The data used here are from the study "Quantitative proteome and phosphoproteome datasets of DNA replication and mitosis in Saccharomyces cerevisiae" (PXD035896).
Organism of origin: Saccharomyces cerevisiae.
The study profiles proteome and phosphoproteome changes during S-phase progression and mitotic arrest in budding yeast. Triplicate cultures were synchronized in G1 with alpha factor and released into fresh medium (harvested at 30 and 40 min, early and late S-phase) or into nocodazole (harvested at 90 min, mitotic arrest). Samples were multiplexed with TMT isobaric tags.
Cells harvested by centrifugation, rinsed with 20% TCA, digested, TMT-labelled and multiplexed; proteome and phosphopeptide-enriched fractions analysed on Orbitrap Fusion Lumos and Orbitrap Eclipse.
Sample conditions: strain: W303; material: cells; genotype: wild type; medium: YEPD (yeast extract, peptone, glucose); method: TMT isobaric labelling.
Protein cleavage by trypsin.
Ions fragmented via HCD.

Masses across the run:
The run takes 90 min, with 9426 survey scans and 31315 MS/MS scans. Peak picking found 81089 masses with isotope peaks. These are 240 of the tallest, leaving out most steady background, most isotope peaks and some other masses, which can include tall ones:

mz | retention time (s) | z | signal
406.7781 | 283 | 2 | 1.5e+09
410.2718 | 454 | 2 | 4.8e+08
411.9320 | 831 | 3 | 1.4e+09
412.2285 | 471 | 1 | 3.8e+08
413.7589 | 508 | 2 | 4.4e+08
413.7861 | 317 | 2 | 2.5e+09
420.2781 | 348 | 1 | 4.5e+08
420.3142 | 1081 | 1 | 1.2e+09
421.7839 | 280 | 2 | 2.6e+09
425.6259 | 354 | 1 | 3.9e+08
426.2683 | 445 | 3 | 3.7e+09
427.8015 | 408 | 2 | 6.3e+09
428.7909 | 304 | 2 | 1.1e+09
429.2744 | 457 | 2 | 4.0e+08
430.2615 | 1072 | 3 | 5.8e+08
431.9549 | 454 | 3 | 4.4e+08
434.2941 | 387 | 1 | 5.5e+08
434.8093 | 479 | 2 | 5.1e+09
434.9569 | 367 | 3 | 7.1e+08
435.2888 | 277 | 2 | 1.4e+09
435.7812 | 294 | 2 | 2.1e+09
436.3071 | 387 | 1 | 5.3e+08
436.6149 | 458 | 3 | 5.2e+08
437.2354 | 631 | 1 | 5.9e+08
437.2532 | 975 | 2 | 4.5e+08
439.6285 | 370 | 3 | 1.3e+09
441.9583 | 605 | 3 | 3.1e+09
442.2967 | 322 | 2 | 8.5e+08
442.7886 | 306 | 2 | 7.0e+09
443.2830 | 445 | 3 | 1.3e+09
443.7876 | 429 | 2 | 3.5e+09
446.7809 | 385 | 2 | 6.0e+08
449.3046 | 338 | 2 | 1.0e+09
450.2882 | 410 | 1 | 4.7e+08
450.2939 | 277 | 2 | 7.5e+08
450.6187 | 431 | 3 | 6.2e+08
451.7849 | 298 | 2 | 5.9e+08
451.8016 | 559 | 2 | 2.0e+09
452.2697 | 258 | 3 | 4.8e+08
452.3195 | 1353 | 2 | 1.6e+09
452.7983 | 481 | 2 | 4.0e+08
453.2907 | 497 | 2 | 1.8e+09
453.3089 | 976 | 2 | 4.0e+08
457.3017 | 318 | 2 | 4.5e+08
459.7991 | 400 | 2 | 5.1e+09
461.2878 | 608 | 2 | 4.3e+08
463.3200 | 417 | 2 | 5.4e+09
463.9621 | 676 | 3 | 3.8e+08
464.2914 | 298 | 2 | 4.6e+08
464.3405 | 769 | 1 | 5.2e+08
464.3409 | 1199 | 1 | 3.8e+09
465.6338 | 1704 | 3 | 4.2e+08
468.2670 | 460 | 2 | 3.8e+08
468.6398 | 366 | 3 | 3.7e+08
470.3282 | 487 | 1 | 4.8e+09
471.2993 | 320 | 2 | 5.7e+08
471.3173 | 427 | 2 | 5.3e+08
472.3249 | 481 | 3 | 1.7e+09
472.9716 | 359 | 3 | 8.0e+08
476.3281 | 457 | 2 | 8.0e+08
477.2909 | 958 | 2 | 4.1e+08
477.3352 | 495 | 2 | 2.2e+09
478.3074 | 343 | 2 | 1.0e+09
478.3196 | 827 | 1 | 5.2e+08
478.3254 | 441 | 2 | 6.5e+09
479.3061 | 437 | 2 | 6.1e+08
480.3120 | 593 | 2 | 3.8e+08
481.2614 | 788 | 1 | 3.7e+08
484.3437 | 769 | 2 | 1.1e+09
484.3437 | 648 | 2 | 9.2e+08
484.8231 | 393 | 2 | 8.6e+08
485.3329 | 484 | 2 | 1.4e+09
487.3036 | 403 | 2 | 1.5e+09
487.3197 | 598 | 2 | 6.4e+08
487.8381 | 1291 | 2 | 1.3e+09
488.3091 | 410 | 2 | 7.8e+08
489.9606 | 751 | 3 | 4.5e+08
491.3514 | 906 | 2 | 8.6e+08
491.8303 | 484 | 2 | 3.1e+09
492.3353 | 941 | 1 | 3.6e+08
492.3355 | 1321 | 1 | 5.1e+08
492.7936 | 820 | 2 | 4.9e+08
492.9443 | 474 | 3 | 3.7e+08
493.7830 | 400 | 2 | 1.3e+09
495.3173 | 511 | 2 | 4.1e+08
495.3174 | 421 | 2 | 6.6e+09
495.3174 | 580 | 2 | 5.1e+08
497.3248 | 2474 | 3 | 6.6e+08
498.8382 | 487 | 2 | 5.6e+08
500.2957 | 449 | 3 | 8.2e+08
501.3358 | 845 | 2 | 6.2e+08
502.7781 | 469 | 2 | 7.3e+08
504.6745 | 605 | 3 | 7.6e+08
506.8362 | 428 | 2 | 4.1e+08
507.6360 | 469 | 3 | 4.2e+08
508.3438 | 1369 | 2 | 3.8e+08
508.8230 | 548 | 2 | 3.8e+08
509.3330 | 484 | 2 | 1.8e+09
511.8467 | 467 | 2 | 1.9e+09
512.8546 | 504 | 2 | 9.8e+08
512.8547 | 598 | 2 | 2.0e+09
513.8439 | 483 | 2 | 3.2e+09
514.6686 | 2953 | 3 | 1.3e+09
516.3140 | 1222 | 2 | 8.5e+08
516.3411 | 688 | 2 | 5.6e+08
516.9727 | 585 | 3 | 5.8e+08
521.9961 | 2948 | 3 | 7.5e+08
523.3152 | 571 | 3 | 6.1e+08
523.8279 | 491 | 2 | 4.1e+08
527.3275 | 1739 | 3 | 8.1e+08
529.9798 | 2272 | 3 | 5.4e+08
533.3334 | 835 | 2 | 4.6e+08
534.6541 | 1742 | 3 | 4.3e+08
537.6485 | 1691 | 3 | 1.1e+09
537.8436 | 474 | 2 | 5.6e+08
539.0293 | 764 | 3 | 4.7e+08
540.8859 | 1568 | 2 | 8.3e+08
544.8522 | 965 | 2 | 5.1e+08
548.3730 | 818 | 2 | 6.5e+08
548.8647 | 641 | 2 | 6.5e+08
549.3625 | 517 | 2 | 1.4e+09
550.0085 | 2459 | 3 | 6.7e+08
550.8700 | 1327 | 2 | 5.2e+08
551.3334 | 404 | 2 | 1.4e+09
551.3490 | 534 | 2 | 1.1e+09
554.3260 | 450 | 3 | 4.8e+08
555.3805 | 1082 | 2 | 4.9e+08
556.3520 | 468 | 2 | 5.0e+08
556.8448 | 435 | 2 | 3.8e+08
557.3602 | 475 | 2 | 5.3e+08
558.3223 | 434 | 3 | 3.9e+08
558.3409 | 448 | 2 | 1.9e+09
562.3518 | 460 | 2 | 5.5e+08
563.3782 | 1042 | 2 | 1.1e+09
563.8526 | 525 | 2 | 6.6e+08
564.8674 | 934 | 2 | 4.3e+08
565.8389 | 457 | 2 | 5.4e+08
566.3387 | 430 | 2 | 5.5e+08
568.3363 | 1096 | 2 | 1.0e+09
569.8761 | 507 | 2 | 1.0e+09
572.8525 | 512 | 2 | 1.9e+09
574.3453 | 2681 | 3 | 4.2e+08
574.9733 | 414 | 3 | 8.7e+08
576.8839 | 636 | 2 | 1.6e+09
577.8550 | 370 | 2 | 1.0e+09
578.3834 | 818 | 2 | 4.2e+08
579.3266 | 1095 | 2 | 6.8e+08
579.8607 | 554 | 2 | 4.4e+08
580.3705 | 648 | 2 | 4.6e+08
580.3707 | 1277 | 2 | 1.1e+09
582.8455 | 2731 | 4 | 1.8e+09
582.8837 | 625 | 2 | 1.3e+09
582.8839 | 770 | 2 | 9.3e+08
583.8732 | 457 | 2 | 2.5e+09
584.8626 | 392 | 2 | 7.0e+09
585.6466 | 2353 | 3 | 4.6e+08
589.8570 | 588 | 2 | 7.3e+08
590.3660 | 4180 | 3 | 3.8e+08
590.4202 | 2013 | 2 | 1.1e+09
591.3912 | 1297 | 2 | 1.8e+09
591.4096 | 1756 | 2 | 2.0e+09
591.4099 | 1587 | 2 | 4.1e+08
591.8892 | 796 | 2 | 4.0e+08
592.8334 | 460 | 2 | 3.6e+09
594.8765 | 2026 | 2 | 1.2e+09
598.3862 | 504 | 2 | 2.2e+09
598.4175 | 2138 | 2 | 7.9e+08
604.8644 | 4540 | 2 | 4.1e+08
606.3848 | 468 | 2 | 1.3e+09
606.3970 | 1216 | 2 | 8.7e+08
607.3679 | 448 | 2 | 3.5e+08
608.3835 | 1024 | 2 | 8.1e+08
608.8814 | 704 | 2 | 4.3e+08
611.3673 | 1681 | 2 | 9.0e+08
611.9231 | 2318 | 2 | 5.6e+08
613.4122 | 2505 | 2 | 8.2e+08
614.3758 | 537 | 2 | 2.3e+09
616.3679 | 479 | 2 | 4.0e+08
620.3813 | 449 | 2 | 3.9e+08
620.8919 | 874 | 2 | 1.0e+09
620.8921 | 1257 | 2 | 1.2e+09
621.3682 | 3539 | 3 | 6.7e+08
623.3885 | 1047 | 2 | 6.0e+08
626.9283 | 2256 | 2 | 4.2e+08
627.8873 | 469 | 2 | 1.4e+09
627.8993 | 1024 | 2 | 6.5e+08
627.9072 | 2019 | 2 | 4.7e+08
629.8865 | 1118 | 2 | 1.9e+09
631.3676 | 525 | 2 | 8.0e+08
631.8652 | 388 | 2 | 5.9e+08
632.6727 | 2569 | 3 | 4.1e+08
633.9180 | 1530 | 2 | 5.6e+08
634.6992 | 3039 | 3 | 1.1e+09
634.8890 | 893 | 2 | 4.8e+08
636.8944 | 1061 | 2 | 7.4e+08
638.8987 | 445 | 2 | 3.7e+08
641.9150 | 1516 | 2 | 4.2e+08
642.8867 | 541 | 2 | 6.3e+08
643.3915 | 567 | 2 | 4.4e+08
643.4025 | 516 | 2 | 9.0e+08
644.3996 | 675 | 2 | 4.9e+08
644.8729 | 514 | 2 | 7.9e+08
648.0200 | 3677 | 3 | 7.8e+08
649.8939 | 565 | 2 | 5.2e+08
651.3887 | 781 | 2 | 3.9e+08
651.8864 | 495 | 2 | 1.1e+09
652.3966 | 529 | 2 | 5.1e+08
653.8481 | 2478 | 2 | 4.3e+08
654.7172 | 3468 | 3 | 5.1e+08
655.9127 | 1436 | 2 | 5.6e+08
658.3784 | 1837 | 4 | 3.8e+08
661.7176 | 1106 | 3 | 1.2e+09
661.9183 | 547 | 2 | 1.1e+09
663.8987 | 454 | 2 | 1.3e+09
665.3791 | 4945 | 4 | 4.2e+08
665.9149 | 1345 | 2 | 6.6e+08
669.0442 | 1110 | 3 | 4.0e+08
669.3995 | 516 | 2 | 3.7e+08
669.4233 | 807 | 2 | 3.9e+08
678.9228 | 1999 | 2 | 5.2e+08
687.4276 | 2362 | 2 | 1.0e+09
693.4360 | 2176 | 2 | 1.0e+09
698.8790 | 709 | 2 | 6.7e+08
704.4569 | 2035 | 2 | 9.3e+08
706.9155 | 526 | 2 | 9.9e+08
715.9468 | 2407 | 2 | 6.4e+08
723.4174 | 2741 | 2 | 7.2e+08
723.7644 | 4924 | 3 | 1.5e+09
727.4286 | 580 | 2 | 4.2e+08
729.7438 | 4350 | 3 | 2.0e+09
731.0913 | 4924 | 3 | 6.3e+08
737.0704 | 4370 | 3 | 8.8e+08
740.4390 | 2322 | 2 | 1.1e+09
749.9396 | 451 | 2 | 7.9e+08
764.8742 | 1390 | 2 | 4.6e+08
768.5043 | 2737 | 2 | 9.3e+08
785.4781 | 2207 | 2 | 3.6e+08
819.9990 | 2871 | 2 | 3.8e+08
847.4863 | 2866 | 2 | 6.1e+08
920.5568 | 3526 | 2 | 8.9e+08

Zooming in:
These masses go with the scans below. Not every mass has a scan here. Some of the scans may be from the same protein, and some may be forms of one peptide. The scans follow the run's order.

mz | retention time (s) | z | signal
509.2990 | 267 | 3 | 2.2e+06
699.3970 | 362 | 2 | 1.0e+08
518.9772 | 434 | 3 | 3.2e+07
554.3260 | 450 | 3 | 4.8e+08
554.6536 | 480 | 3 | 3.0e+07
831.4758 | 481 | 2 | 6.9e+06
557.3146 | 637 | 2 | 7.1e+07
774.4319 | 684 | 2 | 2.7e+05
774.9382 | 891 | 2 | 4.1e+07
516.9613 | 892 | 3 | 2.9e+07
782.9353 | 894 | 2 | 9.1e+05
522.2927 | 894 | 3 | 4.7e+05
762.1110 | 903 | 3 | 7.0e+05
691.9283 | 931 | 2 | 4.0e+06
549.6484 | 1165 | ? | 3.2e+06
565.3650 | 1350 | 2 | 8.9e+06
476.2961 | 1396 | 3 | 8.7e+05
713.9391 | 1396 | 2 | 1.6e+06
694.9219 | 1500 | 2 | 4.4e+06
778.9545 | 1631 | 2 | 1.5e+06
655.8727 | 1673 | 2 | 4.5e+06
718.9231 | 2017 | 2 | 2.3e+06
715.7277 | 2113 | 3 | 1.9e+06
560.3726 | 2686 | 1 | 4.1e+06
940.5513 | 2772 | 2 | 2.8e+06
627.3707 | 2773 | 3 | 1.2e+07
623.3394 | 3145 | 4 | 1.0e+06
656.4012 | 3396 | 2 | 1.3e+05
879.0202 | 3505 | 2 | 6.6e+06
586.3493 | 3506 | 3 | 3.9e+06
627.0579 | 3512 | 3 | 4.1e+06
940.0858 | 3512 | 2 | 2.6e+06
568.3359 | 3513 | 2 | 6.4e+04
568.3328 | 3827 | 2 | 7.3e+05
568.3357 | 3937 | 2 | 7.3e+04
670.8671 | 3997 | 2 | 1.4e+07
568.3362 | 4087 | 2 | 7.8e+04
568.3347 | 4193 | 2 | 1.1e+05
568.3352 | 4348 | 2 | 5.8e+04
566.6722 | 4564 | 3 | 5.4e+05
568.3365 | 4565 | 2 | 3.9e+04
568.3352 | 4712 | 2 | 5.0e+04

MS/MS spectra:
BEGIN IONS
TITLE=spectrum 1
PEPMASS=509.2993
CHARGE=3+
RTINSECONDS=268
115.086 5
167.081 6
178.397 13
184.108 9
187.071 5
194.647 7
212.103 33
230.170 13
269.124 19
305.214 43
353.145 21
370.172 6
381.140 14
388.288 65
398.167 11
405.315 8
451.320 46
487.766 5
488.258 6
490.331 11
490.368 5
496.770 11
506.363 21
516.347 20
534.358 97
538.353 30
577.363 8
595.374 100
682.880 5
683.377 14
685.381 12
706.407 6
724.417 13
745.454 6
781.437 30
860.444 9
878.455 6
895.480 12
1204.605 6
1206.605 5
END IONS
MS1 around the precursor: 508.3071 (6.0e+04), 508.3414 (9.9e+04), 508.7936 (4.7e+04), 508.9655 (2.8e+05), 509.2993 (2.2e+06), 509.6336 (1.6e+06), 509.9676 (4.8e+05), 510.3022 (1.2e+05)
Interpreted peaks:
595.37: y3
534.36: b2
451.32: y1
305.21: tag ion
212.10: int(PN)
781.44: y5
538.35: y2
506.36: a2
516.35: b2-H2O
269.12: int(PNG)
724.42: y4
895.48: y6
496.77: y7++
398.17: int(PNGE)
184.11: int(PN-CO)
405.32: a1
577.36: y3-H2O
488.26: y7-NH3++
745.45: b4
878.46: y6-NH3
370.17: int(TPNG)
706.41: y4-H2O
187.07: int(GE)
487.77: y7-H2O++
Interpretation: K(tmtpro)TPNGEGSK(tmtpro)
Match probability: 60%
Other contenders: (tmtpro)-KTPNGEGSK(tmtpro) (confidence 40%)
The doubt is over which residue is modified.
From: Small ribosomal subunit protein uS10 (RPS20, P38701)

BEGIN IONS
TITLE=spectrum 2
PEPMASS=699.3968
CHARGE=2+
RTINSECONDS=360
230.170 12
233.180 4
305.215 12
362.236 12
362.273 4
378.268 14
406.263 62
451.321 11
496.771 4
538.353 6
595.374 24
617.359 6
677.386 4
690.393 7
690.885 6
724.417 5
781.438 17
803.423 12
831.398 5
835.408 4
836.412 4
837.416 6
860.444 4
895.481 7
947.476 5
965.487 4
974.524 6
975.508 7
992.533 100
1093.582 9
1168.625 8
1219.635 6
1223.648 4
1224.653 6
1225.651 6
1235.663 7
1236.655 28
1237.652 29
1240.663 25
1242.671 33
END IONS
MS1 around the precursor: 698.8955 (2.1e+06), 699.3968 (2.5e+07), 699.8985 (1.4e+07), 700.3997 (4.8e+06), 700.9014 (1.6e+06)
Interpreted peaks:
992.53: y7
406.26: b1
595.37: y3
781.44: y5
378.27: a1
305.22: tag ion
803.42: b5
451.32: y1
895.48: y6
690.39: precursor-H2O++
975.51: y7-NH3
617.36: b3
690.89: precursor-NH3++
974.52: y7-H2O
538.35: y2
947.48: b7
724.42: y4
496.77: y7++
860.44: b6
Interpretation: (tmtpro)-TPNGEGSK(tmtpro)
Match probability: 99%
Other contenders: none found
From: Small ribosomal subunit protein uS10 (RPS20, P38701)

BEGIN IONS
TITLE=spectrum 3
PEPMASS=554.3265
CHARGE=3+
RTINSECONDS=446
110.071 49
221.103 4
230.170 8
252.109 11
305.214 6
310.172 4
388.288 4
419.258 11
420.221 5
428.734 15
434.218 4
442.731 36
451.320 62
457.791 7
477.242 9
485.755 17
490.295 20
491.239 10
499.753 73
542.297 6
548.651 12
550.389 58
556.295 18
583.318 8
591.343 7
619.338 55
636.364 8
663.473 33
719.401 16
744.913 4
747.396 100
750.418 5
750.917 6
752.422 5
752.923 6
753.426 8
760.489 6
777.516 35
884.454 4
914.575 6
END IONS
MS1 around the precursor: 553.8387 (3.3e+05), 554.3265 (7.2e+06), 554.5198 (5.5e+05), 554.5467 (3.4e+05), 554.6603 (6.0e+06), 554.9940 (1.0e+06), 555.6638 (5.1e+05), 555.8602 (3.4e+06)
Interpreted peaks:
747.40: b4
499.75: b6++
451.32: y1
550.39: y2
619.34: b3
110.07: imm(H)
442.73: b5++
777.52: y4
663.47: y3
490.30: b2
556.30: b7++
719.40: a4
548.65: precursor-NH3+++
419.26: b1
252.11: int(HN)
491.24: b6-NH3++
591.34: a3
457.79: y5++
914.58: y5
760.49: y4-NH3
305.21: tag ion
884.45: b5
434.22: b5-NH3++
Interpretation: (tmtpro)-NAEQHNLVK(tmtpro)
Match probability: 99%
Other contenders: none found
From: Small ribosomal subunit protein uS10 (RPS20, P38701)

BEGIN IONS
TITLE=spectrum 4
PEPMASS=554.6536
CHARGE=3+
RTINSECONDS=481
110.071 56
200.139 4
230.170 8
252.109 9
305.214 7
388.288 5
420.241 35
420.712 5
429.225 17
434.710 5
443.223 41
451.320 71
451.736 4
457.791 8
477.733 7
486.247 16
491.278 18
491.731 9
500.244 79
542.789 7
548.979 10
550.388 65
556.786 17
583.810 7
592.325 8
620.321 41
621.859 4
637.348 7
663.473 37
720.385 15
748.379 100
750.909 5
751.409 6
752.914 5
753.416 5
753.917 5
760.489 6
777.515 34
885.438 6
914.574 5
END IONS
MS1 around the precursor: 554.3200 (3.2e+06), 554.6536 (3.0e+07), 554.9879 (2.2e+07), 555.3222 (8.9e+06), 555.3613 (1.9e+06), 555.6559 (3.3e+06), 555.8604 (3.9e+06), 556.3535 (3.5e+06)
Against scan 3, this peptide measures about 0.98 Da heavier. The peaks in common include scan 3's y1, y2, y3, y4, y5 and y5++. Shifted by that mass: that scan's b1 to 420.24, b2 to 491.28, b3 to 620.32, b4 to 748.38, b5 to 885.44.
Interpreted peaks:
748.38: b4
500.24: b6++
451.32: y1
550.39: y2
110.07: imm(H)
443.22: b5++
620.32: b3
663.47: y3
420.24: b1
777.52: y4
491.28: b2
556.79: b7++
720.39: a4
548.98: precursor-NH3+++
252.11: int(HN)
491.73: b6-NH3++
457.79: y5++
592.33: a3
305.21: tag ion
760.49: y4-NH3
885.44: b5
914.57: y5
434.71: b5-NH3++
621.86: y8++
Interpretation: (tmtpro)-N(deam)AEQHNLVK(tmtpro)
Match probability: 99%
Other contenders: none found
From: Small ribosomal subunit protein uS10 (RPS20, P38701)

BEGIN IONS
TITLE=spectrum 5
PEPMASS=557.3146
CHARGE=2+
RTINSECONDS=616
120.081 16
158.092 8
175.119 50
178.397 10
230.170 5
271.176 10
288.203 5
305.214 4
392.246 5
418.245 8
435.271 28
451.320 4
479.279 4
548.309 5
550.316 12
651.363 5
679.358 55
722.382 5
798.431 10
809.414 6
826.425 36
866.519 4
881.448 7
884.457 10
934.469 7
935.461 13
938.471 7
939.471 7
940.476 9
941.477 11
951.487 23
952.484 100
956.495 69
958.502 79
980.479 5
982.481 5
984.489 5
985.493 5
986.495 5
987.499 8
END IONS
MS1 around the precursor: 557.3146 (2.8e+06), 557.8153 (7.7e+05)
Interpreted peaks:
679.36: b4
175.12: y1
826.43: b5
435.27: y3
120.08: imm(F)
550.32: b3
271.18: y2-NH3
798.43: a5
158.09: y1-NH3
418.25: y3-NH3
651.36: a4
392.25: b1
722.38: y6
548.31: precursor-H2O++
288.20: y2
479.28: b2
305.21: tag ion
Interpretation: (tmtpro)-SSAEFLR
Match probability: 99%
Other contenders: none found
From: Uncharacterized protein YLR257W (YLR257W, Q06146)

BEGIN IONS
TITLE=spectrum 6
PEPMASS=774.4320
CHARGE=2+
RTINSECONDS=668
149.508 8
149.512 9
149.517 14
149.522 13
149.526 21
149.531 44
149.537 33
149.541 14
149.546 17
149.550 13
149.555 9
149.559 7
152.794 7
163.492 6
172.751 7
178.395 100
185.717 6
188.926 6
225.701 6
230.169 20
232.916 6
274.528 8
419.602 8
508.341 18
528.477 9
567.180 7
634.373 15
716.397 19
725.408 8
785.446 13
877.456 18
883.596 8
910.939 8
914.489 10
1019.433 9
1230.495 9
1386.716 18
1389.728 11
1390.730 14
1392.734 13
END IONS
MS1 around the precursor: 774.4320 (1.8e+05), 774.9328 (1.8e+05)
Interpreted peaks:
877.46: b5
508.34: y2
634.37: b3
785.45: y4
914.49: y5
Interpretation: (tmtpro)-TLDENYGK(tmtpro)
Match probability: 90%
Other contenders: none found
From: Farnesyl pyrophosphate synthase (ERG20, P08524)

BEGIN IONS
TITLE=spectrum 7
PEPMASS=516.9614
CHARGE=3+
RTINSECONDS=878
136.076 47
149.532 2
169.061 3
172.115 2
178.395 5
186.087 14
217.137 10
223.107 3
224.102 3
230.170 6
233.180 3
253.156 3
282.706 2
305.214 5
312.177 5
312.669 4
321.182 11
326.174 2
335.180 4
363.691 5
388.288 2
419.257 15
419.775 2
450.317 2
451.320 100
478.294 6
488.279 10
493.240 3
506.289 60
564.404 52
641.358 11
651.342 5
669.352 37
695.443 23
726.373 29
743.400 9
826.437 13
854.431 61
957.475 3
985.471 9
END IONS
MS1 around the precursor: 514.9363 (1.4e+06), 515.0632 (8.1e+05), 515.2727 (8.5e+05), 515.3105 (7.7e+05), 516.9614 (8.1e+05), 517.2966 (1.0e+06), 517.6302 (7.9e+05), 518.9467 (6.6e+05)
Interpreted peaks:
451.32: y1
854.43: b5
506.29: b2
564.40: y2
136.08: imm(Y)
669.35: b3
726.37: b4
695.44: y3
419.26: b1
186.09: int(GQ)
826.44: a5
641.36: a3
488.28: b2-H2O
985.47: b6
478.29: a2
305.21: tag ion
651.34: b3-H2O
957.48: a6
282.71: y2++
Interpretation: (tmtpro)-NSYGQMIK(tmtpro)
Match probability: 99%
Other contenders: none found
From: Uncharacterized protein YLR257W (YLR257W, Q06146)

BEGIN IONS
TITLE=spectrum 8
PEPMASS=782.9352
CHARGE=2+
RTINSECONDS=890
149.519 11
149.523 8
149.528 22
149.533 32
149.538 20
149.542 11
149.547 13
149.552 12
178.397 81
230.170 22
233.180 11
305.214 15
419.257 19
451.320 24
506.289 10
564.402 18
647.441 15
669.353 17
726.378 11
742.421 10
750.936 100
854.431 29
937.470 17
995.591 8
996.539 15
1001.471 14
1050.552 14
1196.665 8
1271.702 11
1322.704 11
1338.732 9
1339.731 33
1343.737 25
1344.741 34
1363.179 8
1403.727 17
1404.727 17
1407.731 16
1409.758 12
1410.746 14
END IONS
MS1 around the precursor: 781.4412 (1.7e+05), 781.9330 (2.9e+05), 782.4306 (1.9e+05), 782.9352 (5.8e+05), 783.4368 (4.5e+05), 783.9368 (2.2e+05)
Against scan 7, the neutral mass is about 15.99 Da heavier. The peaks in common include that scan's b1, b2, b3, b4, b5, y1 and y2. Shifted by that mass: scan 7's b6 to 1001.47.
Interpreted peaks:
750.94: precursor-CH4SO++
854.43: b5
451.32: y1
419.26: b1
564.40: y2
669.35: b3
937.47: b6-CH4SO
647.44: y3-CH4SO
305.21: tag ion
1001.47: b6
1050.55: b7-CH4SO
726.38: b4
506.29: b2
995.59: y6-CH4SO
Interpretation: (tmtpro)-NSYGQM(ox)IK(tmtpro)
Match probability: 99%
Other contenders: none found
From: Uncharacterized protein YLR257W (YLR257W, Q06146)

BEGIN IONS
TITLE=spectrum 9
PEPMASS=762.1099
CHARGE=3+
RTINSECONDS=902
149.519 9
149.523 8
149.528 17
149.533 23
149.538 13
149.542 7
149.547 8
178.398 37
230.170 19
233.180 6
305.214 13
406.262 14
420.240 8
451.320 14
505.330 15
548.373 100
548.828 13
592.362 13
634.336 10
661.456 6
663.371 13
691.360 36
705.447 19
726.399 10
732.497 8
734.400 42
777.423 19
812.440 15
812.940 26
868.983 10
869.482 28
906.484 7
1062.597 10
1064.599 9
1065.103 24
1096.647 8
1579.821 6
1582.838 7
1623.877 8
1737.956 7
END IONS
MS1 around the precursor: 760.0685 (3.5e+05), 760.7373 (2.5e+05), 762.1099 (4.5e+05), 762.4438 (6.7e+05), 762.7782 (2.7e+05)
Interpreted peaks:
548.37: y2
812.94: b9++ isotope
812.44: b9++
451.32: y1
406.26: b1
305.21: tag ion
548.83: b4++
726.40: b7++
868.98: b10++
1096.65: b4
732.50: y4
1623.88: b9
661.46: y3
Interpretation: (tmtpro)-TEEK(tmtpro)PEETAIPK(tmtpro)
Match probability: 99%
Other contenders: none found
From: Mitochondrial distribution and morphology protein 38 (MDM38, Q08179)

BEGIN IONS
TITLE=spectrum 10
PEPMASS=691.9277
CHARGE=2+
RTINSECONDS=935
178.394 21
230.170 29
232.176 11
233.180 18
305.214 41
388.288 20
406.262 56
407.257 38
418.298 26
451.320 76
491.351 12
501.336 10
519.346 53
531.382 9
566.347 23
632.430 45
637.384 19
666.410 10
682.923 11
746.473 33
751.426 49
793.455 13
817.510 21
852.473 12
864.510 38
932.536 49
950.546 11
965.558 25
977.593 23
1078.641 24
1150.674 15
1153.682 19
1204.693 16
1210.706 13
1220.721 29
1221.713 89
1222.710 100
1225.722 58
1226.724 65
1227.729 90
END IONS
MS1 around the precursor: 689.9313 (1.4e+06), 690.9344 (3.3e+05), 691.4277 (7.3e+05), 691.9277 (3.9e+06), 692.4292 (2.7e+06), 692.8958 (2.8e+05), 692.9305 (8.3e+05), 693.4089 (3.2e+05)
Interpreted peaks:
451.32: y1
932.54: b7
305.21: tag ion
418.30: b1
965.56: y7
852.47: y6
682.92: precursor-H2O++
666.41: y4
531.38: b2
Interpretation: (tmtpro)-IIGETGGK(tmtpro)
Match probability: 95%
Other contenders: none found
From: Delta-1-pyrroline-5-carboxylate dehydrogenase, mitochondrial (PUT2, P07275)

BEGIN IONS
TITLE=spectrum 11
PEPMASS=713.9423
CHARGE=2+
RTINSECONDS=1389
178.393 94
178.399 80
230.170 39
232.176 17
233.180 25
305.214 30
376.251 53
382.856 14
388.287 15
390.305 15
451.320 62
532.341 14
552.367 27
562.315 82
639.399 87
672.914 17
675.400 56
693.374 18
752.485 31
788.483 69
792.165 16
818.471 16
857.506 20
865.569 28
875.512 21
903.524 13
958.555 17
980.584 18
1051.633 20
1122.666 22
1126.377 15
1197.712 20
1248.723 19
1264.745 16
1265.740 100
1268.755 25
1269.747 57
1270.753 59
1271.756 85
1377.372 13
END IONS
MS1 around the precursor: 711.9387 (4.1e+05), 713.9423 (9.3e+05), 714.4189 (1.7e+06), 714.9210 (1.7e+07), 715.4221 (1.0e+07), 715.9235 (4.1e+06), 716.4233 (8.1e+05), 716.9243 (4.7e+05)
Interpreted peaks:
639.40: y3
562.32: b3
788.48: b5
451.32: y1
675.40: b4
376.25: b1
752.49: y4
305.21: tag ion
865.57: y5
552.37: y2
875.51: b6
857.51: b6-H2O
1051.63: y7
958.56: b7-H2O
Interpretation: (tmtpro)-AADLISTK(tmtpro)
Match probability: 99%
Other contenders: none found
From: Delta-1-pyrroline-5-carboxylate dehydrogenase, mitochondrial (PUT2, P07275)

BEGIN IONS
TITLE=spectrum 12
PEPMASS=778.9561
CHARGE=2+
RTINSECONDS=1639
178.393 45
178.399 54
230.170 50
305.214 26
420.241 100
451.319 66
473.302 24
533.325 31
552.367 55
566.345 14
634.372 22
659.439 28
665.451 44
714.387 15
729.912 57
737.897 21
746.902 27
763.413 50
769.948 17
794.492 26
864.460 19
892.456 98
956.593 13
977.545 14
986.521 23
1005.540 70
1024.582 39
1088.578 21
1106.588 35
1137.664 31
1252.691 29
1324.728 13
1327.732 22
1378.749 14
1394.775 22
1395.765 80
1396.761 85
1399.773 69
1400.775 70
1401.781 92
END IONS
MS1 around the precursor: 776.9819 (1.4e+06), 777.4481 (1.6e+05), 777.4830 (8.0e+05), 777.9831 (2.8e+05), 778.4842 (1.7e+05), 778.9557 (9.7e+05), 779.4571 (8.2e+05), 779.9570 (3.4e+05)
Interpreted peaks:
420.24: b1
892.46: b5
1005.54: b6
451.32: y1
552.37: y2
763.41: b4
665.45: y3
1024.58: y6
1106.59: b7
1137.66: y7
533.33: b2
305.21: tag ion
794.49: y4
634.37: b3
1088.58: b7-H2O
864.46: a5
769.95: precursor-H2O++
977.55: a6
Interpretation: (tmtpro)-DITEELTK(tmtpro)
Match probability: 99%
Other contenders: none found
From: Protein ZDS1 (ZDS1, P50111)

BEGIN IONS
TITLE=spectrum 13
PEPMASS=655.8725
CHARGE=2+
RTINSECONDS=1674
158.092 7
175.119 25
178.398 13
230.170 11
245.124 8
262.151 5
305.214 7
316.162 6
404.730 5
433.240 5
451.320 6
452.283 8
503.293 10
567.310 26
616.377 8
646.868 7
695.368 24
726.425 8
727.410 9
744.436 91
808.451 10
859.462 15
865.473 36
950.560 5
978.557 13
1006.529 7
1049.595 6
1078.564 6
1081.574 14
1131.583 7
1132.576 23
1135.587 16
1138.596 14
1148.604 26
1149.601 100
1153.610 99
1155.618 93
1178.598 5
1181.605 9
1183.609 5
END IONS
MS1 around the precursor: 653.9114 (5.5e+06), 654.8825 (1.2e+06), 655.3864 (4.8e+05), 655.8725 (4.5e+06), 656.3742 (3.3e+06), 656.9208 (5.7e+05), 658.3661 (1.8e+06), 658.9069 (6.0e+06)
Interpreted peaks:
744.44: y7
865.47: b5
567.31: b2
175.12: y1
695.37: b3
859.46: y8
978.56: b6
503.29: y5
808.45: b4
727.41: y7-NH3
245.12: y2-NH3
726.43: y7-H2O
616.38: y6
452.28: b1
646.87: precursor-H2O++
158.09: y1-NH3
305.21: tag ion
1049.60: b7
316.16: y3-NH3
950.56: a6
262.15: y2
Interpretation: (tmtpro)-FDQLGLASR
Match probability: 99%
Other contenders: none found
From: Clathrin heavy chain (CHC1, P22137)

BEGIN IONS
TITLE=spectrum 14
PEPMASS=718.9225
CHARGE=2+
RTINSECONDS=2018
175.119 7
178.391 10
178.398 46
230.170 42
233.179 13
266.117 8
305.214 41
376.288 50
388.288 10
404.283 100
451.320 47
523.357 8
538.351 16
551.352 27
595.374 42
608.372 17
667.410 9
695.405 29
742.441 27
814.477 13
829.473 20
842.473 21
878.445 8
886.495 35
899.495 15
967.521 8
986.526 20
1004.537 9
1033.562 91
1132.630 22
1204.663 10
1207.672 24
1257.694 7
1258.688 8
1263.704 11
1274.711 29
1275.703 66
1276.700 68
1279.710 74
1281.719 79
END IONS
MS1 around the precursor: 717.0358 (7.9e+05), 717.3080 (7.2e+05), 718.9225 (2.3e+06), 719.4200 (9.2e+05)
Interpreted peaks:
404.28: b1
1033.56: y7
376.29: a1
451.32: y1
595.37: y3
305.21: tag ion
886.50: y6
695.41: b4
742.44: y4
551.35: b2
842.47: b5
986.53: b7
829.47: y5
608.37: b3
538.35: y2
899.50: b6
814.48: a5
667.41: a4
523.36: a2
Interpretation: (tmtpro)-VFGSFGSK(tmtpro)
Match probability: 99%
Other contenders: none found
From: Inclusion body clearance protein IML2 (IML2, P47031)

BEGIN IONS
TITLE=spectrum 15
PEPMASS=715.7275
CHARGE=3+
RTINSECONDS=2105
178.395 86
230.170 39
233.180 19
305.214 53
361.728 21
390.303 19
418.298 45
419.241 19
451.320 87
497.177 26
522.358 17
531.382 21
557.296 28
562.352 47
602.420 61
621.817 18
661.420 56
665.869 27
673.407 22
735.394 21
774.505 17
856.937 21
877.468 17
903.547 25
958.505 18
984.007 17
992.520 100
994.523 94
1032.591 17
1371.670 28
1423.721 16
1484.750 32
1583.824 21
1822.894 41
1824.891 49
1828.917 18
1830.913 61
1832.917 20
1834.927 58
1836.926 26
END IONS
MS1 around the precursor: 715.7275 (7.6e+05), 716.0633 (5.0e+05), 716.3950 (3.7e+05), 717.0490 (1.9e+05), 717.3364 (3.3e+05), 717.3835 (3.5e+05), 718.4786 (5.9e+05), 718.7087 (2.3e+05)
Interpreted peaks:
451.32: y1
661.42: b4
305.21: tag ion
562.35: b3
1484.75: y9
557.30: y6++
1371.67: y8
903.55: b6
1583.82: y10
361.73: y3++
419.24: y4++
621.82: y7++
1032.59: b7
877.47: y12++
774.51: b5
1423.72: b10
Interpretation: (tmtpro)-SGIVIEEFEDRDK(tmtpro)
Match probability: 99%
Other contenders: none found
From: Ergosterol biosynthesis protein 29 (ERG29, P40207)

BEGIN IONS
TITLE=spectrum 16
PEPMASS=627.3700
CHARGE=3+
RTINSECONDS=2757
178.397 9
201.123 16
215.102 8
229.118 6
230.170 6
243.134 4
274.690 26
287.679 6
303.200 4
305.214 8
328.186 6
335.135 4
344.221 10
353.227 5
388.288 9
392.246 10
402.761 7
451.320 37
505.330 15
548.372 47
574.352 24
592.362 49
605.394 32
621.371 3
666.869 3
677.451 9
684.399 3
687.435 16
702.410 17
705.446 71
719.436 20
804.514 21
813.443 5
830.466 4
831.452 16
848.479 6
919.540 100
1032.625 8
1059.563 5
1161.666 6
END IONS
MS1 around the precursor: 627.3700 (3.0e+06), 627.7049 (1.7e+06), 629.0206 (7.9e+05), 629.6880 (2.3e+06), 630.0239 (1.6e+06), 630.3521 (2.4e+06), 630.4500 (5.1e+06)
Interpreted peaks:
919.54: b6
705.45: b4
592.36: b3
548.37: y2
451.32: y1
605.39: y3
274.69: y2++
574.35: b3-H2O
804.51: b5
719.44: y4
702.41: y4-NH3
201.12: int(IS)
831.45: y5-NH3
687.44: b4-H2O
505.33: b2
392.25: b1
677.45: a4
305.21: tag ion
1032.63: b7
215.10: int(VD)
848.48: y5
328.19: int(LVD)
1161.67: b8
229.12: int(DL)
1059.56: y7-NH3
830.47: y5-H2O
303.20: y3++
243.13: int(LE)
621.37: precursor-H2O+++
Interpretation: (tmtpro)-SISLVDLENGPK(tmtpro)
Match probability: 99%
Other contenders: none found
From: Uncharacterized protein YLR257W (YLR257W, Q06146)

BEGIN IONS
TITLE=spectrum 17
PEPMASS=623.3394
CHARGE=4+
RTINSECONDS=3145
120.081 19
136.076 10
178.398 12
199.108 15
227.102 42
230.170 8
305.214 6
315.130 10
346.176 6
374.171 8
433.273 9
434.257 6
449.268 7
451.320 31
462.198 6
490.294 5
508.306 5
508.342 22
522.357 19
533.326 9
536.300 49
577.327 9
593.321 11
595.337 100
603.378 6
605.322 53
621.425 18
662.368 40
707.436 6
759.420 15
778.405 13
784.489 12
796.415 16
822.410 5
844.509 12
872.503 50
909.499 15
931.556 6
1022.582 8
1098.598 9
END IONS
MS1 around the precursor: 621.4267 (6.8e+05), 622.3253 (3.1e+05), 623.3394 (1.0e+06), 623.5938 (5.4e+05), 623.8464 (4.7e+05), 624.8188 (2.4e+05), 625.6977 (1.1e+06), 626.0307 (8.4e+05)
Interpreted peaks:
451.32: y1
120.08: imm(F)
522.36: y2
796.42: b4
909.50: b5
778.41: b4-H2O
136.08: imm(Y)
433.27: b1
1022.58: b6
707.44: y4
305.21: tag ion
Interpretation: (tmtpro)-QFESLLLQNDYQNAAK(tmtpro)
Match probability: 90%
Other contenders: none found
From: Clathrin heavy chain (CHC1, P22137)

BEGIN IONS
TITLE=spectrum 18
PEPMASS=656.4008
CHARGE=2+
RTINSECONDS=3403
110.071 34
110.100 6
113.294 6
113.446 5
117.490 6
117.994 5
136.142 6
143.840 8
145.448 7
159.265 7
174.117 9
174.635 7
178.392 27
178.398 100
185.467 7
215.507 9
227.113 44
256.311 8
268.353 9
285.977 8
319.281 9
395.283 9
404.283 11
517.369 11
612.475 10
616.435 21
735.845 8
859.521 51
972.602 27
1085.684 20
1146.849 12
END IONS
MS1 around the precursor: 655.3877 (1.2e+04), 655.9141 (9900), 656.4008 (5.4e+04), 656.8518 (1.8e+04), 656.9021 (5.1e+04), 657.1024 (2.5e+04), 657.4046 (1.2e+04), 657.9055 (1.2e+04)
Interpreted peaks:
859.52: b5
227.11: y2
110.07: imm(H)
972.60: b6
1085.68: b7
404.28: b1
517.37: b2
Interpretation: (tmtpro)-VLEVNLLHA
Match probability: 95%
Other contenders: none found
From: Clathrin heavy chain (CHC1, P22137)

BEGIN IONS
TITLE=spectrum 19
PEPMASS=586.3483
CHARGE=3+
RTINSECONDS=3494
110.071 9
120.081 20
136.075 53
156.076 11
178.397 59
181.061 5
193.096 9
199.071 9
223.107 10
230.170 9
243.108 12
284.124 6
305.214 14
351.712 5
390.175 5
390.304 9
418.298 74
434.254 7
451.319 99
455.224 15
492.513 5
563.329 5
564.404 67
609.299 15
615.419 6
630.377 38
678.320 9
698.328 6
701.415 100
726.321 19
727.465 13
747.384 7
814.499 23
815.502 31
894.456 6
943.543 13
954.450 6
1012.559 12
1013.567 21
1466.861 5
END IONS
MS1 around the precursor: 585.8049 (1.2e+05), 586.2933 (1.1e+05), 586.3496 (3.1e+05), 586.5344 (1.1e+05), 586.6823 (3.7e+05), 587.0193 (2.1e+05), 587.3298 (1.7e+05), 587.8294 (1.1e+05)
Interpreted peaks:
701.42: b4
451.32: y1
418.30: b1
564.40: y2
136.08: imm(Y)
630.38: b3
814.50: b5
305.21: tag ion
727.47: y3
943.54: b6
1012.56: b7-H2O
390.30: a1
284.12: int(PDA)
Interpretation: (tmtpro)-IPDAIESYIK(tmtpro)
Match probability: 99%
Other contenders: none found
From: Clathrin heavy chain (CHC1, P22137)

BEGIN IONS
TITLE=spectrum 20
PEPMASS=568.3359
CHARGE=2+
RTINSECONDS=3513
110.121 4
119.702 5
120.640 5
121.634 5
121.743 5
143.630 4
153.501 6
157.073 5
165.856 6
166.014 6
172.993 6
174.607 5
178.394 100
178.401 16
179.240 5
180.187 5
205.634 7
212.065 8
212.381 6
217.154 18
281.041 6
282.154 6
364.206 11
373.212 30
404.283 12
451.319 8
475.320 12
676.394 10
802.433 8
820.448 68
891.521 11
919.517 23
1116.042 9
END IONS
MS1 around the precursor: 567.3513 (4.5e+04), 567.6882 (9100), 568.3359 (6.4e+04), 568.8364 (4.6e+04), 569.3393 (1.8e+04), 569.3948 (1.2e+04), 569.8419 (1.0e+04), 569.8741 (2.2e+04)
Interpreted peaks:
820.45: b6
919.52: b7
217.15: y2
404.28: b1
475.32: b2
891.52: a7
676.39: b4
802.43: b6-H2O
Interpretation: (tmtpro)-VASNSGVVV
Match probability: 80%
Other contenders: none found
From: Large ribosomal subunit protein uL14A (RPL23A, P0CX41), if the peptide is right

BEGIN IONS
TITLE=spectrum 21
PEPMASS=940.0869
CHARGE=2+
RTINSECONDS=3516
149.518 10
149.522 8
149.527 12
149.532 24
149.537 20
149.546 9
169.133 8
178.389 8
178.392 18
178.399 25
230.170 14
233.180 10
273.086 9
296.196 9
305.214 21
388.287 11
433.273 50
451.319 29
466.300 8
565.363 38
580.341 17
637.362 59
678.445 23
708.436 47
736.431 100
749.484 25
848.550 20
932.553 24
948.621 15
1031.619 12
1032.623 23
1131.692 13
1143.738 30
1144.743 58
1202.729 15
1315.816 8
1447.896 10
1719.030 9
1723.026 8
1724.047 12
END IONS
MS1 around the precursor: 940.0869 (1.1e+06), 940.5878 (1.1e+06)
Interpreted peaks:
736.43: b4
637.36: b3
433.27: b1
708.44: a4
565.36: y2
1143.74: y8
451.32: y1
749.48: y4
932.55: b6
678.45: y3
305.21: tag ion
848.55: y5
580.34: b2
1031.62: b7
296.20: int(VPV)
466.30: int(PVVVA)
Interpretation: (tmtpro)-QFGVPVVVAINK(tmtpro)
Match probability: 99%
Other contenders: none found
From: C-1-tetrahydrofolate synthase, cytoplasmic (ADE3, P07245)

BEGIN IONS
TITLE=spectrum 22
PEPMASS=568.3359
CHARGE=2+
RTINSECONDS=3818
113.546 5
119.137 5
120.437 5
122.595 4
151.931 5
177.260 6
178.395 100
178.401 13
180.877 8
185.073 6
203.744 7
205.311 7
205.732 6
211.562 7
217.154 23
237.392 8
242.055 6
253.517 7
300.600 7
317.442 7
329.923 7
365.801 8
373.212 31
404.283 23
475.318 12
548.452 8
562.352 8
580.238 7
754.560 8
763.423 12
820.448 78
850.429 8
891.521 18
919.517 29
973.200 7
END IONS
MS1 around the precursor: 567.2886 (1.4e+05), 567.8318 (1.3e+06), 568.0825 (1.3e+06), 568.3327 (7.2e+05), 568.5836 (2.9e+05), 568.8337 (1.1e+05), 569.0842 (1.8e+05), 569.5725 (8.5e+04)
Interpreted peaks:
820.45: b6
919.52: b7
404.28: b1
217.15: y2
891.52: a7
475.32: b2
763.42: b5
562.35: b3
Interpretation: (tmtpro)-VASNSGVVV
Match probability: 85%
Other contenders: none found
From: Large ribosomal subunit protein uL14A (RPL23A, P0CX41)

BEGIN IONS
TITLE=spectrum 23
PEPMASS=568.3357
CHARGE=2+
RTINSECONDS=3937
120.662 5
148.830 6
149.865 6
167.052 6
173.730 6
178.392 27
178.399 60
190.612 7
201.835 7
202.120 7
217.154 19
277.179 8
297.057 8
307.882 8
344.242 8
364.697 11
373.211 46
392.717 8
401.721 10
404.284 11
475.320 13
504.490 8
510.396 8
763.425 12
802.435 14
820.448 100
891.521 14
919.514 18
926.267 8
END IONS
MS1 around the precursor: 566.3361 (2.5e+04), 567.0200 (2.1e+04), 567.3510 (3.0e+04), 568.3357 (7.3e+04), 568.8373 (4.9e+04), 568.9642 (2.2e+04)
The same precursor as scan 22, but 2 min later. Shared peaks include that scan's b1, b2, b5, b6, b7 and y2.
Interpreted peaks:
820.45: b6
217.15: y2
919.51: b7
891.52: a7
802.44: b6-H2O
475.32: b2
763.43: b5
404.28: b1
Interpretation: (tmtpro)-VASNSGVVV
Match probability: 80%
Other contenders: none found
From: Large ribosomal subunit protein uL14A (RPL23A, P0CX41), if the peptide is right

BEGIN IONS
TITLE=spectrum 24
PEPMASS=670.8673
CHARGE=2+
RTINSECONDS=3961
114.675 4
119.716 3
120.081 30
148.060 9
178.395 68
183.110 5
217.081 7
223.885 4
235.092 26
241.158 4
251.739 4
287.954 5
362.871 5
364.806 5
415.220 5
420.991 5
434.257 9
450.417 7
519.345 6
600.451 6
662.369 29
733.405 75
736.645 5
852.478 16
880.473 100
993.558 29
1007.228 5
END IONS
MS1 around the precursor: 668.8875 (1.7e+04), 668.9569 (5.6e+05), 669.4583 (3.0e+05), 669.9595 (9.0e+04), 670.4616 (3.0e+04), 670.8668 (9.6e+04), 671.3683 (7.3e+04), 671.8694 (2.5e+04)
Interpreted peaks:
880.47: b5
733.41: b4
120.08: imm(F)
662.37: b3
993.56: b6
235.09: y2
852.48: a5
148.06: y1
434.26: b1
217.08: y2-H2O
519.35: a2
Interpretation: (tmtpro)-ELDAFLLSE
Match probability: 99%
Other contenders: none found
From: S-adenosylmethionine decarboxylase proenzyme (SPE2, P21182)

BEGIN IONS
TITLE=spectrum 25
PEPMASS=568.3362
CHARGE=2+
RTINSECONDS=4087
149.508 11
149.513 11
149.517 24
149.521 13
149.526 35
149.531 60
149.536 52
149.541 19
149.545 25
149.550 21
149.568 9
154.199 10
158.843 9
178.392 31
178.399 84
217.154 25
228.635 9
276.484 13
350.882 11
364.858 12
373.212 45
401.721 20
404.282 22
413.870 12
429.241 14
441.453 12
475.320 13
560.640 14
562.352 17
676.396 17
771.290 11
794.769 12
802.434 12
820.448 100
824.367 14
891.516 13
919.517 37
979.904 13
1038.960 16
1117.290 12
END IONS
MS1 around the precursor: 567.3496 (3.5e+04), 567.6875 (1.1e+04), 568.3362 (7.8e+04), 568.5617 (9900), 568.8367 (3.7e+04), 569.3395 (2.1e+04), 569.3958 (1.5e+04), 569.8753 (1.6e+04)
Same precursor as scan 22, but 4 min later. Shared peaks include that scan's b1, b2, b3, b6, b7 and y2.
Interpreted peaks:
820.45: b6
919.52: b7
217.15: y2
404.28: b1
562.35: b3
676.40: b4
475.32: b2
891.52: a7
802.43: b6-H2O
Interpretation: (tmtpro)-VASNSGVVV
Match probability: 85%
Other contenders: none found
From: Large ribosomal subunit protein uL14A (RPL23A, P0CX41)

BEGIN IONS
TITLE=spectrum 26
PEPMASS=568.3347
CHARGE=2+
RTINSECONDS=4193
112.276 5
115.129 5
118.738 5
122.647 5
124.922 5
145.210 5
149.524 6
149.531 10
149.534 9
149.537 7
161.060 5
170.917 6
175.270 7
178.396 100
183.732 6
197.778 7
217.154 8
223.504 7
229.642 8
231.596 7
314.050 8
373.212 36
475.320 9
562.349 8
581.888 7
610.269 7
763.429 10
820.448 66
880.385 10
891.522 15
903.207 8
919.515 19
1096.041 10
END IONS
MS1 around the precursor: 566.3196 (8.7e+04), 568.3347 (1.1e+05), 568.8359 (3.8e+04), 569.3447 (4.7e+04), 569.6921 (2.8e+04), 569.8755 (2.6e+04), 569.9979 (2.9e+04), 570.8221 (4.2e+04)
The same precursor as scan 22, but 6 min later. Recurring here: that scan's b2, b3, b5, b6, b7 and y2.
Interpreted peaks:
820.45: b6
919.52: b7
891.52: a7
763.43: b5
475.32: b2
562.35: b3
217.15: y2
Interpretation: (tmtpro)-VASNSGVVV
Match probability: 70%
Other contenders: none found
From: Large ribosomal subunit protein uL14A (RPL23A, P0CX41), if the peptide is right

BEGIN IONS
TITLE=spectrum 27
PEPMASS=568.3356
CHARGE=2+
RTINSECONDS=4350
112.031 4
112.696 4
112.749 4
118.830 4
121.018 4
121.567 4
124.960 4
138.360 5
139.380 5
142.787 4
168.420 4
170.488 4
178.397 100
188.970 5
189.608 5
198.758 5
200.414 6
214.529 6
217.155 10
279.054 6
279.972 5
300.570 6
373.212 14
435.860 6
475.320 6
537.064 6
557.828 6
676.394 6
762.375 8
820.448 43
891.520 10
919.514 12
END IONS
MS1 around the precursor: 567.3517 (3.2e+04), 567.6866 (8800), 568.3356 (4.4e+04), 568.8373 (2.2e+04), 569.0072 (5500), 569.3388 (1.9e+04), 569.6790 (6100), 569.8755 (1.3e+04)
The same precursor as scan 22, but 9 min later. Shared peaks include scan 22's b2, b6, b7 and y2.
Interpreted peaks:
820.45: b6
919.51: b7
891.52: a7
217.16: y2
676.39: b4
475.32: b2
Interpretation: (tmtpro)-VASNSGVVV
Match probability: 55%
Other contenders: none found
From: Large ribosomal subunit protein uL14A (RPL23A, P0CX41), if the peptide is right

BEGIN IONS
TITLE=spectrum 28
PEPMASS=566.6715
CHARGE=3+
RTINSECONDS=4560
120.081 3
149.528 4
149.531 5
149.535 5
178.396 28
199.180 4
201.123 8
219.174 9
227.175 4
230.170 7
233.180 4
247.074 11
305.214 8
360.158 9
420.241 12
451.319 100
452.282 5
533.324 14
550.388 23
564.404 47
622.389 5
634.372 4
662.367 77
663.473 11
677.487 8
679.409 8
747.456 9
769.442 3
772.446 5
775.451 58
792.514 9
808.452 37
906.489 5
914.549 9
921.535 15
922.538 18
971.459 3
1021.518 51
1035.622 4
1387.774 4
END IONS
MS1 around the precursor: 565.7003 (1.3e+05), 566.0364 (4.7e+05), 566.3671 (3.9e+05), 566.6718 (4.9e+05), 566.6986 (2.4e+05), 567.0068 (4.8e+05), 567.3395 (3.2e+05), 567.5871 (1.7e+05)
Interpreted peaks:
451.32: y1
662.37: b3
775.45: b4
1021.52: b6
564.40: y2
533.32: b2
420.24: b1
247.07: int(MD)
792.51: y4
747.46: a4
360.16: int(LMD)
305.21: tag ion
677.49: y3
906.49: b5
227.18: int(LL)
199.18: int(LL-CO)
634.37: a3
Interpretation: (tmtpro)-DIELMDLLK(tmtpro)
Match probability: 99%
Other contenders: none found
From: rDNA transcriptional regulator POL5 (POL5, P39985)

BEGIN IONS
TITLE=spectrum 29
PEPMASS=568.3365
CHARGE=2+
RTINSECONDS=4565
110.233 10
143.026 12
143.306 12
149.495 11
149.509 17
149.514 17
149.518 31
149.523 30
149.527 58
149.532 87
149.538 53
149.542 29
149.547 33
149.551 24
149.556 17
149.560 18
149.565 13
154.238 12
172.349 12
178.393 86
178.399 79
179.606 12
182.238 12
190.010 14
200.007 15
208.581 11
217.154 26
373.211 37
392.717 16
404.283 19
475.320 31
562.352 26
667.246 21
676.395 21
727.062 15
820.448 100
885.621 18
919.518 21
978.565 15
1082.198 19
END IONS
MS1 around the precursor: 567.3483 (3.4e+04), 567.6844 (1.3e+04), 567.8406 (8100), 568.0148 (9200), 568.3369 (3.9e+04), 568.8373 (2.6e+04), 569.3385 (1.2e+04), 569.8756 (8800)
The same precursor as scan 25, but 8 min later. Shared peaks include that scan's b1, b2, b3, b4, b6, b7 and y2.
Interpreted peaks:
820.45: b6
475.32: b2
217.15: y2
562.35: b3
676.40: b4
919.52: b7
404.28: b1
Interpretation: (tmtpro)-VASNSGVVV
Match probability: 80%
Other contenders: none found
From: Large ribosomal subunit protein uL14A (RPL23A, P0CX41), if the peptide is right

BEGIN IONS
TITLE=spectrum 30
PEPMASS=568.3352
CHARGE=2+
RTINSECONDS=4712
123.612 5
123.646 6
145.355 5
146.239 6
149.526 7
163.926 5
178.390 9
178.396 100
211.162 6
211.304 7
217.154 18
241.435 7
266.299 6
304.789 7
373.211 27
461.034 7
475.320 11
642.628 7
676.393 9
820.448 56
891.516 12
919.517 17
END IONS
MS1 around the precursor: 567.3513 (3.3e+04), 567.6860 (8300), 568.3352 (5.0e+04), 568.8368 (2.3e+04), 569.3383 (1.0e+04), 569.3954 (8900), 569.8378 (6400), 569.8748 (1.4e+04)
The same precursor as scan 22, but 15 min later. The peaks in common include scan 22's b2, b6, b7 and y2.
Interpreted peaks:
820.45: b6
217.15: y2
919.52: b7
891.52: a7
475.32: b2
676.39: b4
Interpretation: (tmtpro)-VASNSGVVV
Match probability: 75%
Other contenders: none found
From: Large ribosomal subunit protein uL14A (RPL23A, P0CX41), if the peptide is right

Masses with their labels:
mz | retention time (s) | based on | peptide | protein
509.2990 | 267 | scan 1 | K(tmtpro)TPNGEGSK(tmtpro) (site uncertain) | RPS20
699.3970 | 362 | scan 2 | (tmtpro)-TPNGEGSK(tmtpro) | RPS20
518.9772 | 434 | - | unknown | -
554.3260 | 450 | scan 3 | (tmtpro)-NAEQHNLVK(tmtpro) | RPS20
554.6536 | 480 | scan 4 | (tmtpro)-N(deam)AEQHNLVK(tmtpro) | RPS20
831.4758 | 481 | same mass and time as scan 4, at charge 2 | (tmtpro)-N(deam)AEQHNLVK(tmtpro) | RPS20
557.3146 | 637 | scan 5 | (tmtpro)-SSAEFLR | YLR257W
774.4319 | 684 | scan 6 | (tmtpro)-TLDENYGK(tmtpro) | ERG20
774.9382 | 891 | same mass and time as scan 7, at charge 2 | (tmtpro)-NSYGQMIK(tmtpro) | YLR257W
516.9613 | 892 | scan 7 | (tmtpro)-NSYGQMIK(tmtpro) | YLR257W
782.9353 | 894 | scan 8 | (tmtpro)-NSYGQM(ox)IK(tmtpro) | YLR257W
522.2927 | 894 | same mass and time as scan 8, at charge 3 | (tmtpro)-NSYGQM(ox)IK(tmtpro) | YLR257W
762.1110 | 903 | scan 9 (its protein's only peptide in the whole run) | (tmtpro)-TEEK(tmtpro)PEETAIPK(tmtpro) | MDM38 (rests on one peptide)
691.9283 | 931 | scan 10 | (tmtpro)-IIGETGGK(tmtpro) | PUT2
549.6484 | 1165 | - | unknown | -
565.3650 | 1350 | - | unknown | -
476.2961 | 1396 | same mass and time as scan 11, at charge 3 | (tmtpro)-AADLISTK(tmtpro) | PUT2
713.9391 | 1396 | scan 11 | (tmtpro)-AADLISTK(tmtpro) | PUT2
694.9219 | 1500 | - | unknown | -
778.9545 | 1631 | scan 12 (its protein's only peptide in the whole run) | (tmtpro)-DITEELTK(tmtpro) | ZDS1 (rests on one peptide)
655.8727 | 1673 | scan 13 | (tmtpro)-FDQLGLASR | CHC1
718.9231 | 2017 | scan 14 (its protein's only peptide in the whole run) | (tmtpro)-VFGSFGSK(tmtpro) | IML2 (rests on one peptide)
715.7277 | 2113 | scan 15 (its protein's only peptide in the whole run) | (tmtpro)-SGIVIEEFEDRDK(tmtpro) | ERG29 (rests on one peptide)
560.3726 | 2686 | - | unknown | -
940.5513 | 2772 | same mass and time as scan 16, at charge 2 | (tmtpro)-SISLVDLENGPK(tmtpro) | YLR257W
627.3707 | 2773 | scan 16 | (tmtpro)-SISLVDLENGPK(tmtpro) | YLR257W
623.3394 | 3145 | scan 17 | (tmtpro)-QFESLLLQNDYQNAAK(tmtpro) | CHC1
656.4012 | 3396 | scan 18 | (tmtpro)-VLEVNLLHA | CHC1
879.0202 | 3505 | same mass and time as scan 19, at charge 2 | (tmtpro)-IPDAIESYIK(tmtpro) | CHC1
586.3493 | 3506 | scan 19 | (tmtpro)-IPDAIESYIK(tmtpro) | CHC1
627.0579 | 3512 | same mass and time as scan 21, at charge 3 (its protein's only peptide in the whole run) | (tmtpro)-QFGVPVVVAINK(tmtpro) | ADE3 (rests on one peptide)
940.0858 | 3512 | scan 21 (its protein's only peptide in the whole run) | (tmtpro)-QFGVPVVVAINK(tmtpro) | ADE3 (rests on one peptide)
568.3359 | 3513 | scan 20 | (tmtpro)-VASNSGVVV (uncertain) | RPL23A, if the peptide is right
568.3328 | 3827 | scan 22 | (tmtpro)-VASNSGVVV | RPL23A
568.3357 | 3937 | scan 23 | (tmtpro)-VASNSGVVV (uncertain) | RPL23A, if the peptide is right
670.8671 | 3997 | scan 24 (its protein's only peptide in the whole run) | (tmtpro)-ELDAFLLSE | SPE2 (rests on one peptide)
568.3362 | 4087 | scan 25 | (tmtpro)-VASNSGVVV | RPL23A
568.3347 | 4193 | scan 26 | (tmtpro)-VASNSGVVV (uncertain) | RPL23A, if the peptide is right
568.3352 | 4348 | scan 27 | (tmtpro)-VASNSGVVV (uncertain) | RPL23A, if the peptide is right
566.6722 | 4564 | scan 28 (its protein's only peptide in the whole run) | (tmtpro)-DIELMDLLK(tmtpro) | POL5 (rests on one peptide)
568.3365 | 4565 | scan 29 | (tmtpro)-VASNSGVVV (uncertain) | RPL23A, if the peptide is right
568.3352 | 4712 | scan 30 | (tmtpro)-VASNSGVVV (uncertain) | RPL23A, if the peptide is right

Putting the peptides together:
- Scans 1, 2, 3 and 4: 3 peptides of Small ribosomal subunit protein uS10 (RPS20, P38701). These scans cover residues 44-52 and 69-77 of its 121 residues.
- Scans 5, 7, 8 and 16: 3 peptides of Uncharacterized protein YLR257W (YLR257W, Q06146). These scans cover residues 177-184, 229-235 and 268-279 of its 321 residues.
- Scans 10 and 11: 2 peptides of Delta-1-pyrroline-5-carboxylate dehydrogenase, mitochondrial (PUT2, P07275). These scans cover residues 131-138 and 314-321 of its 575 residues.
- Scans 13, 17, 18 and 19: 4 peptides of Clathrin heavy chain (CHC1, P22137). These scans cover residues 373-388, 590-598, 1127-1136 and 1496-1504 of its 1653 residues.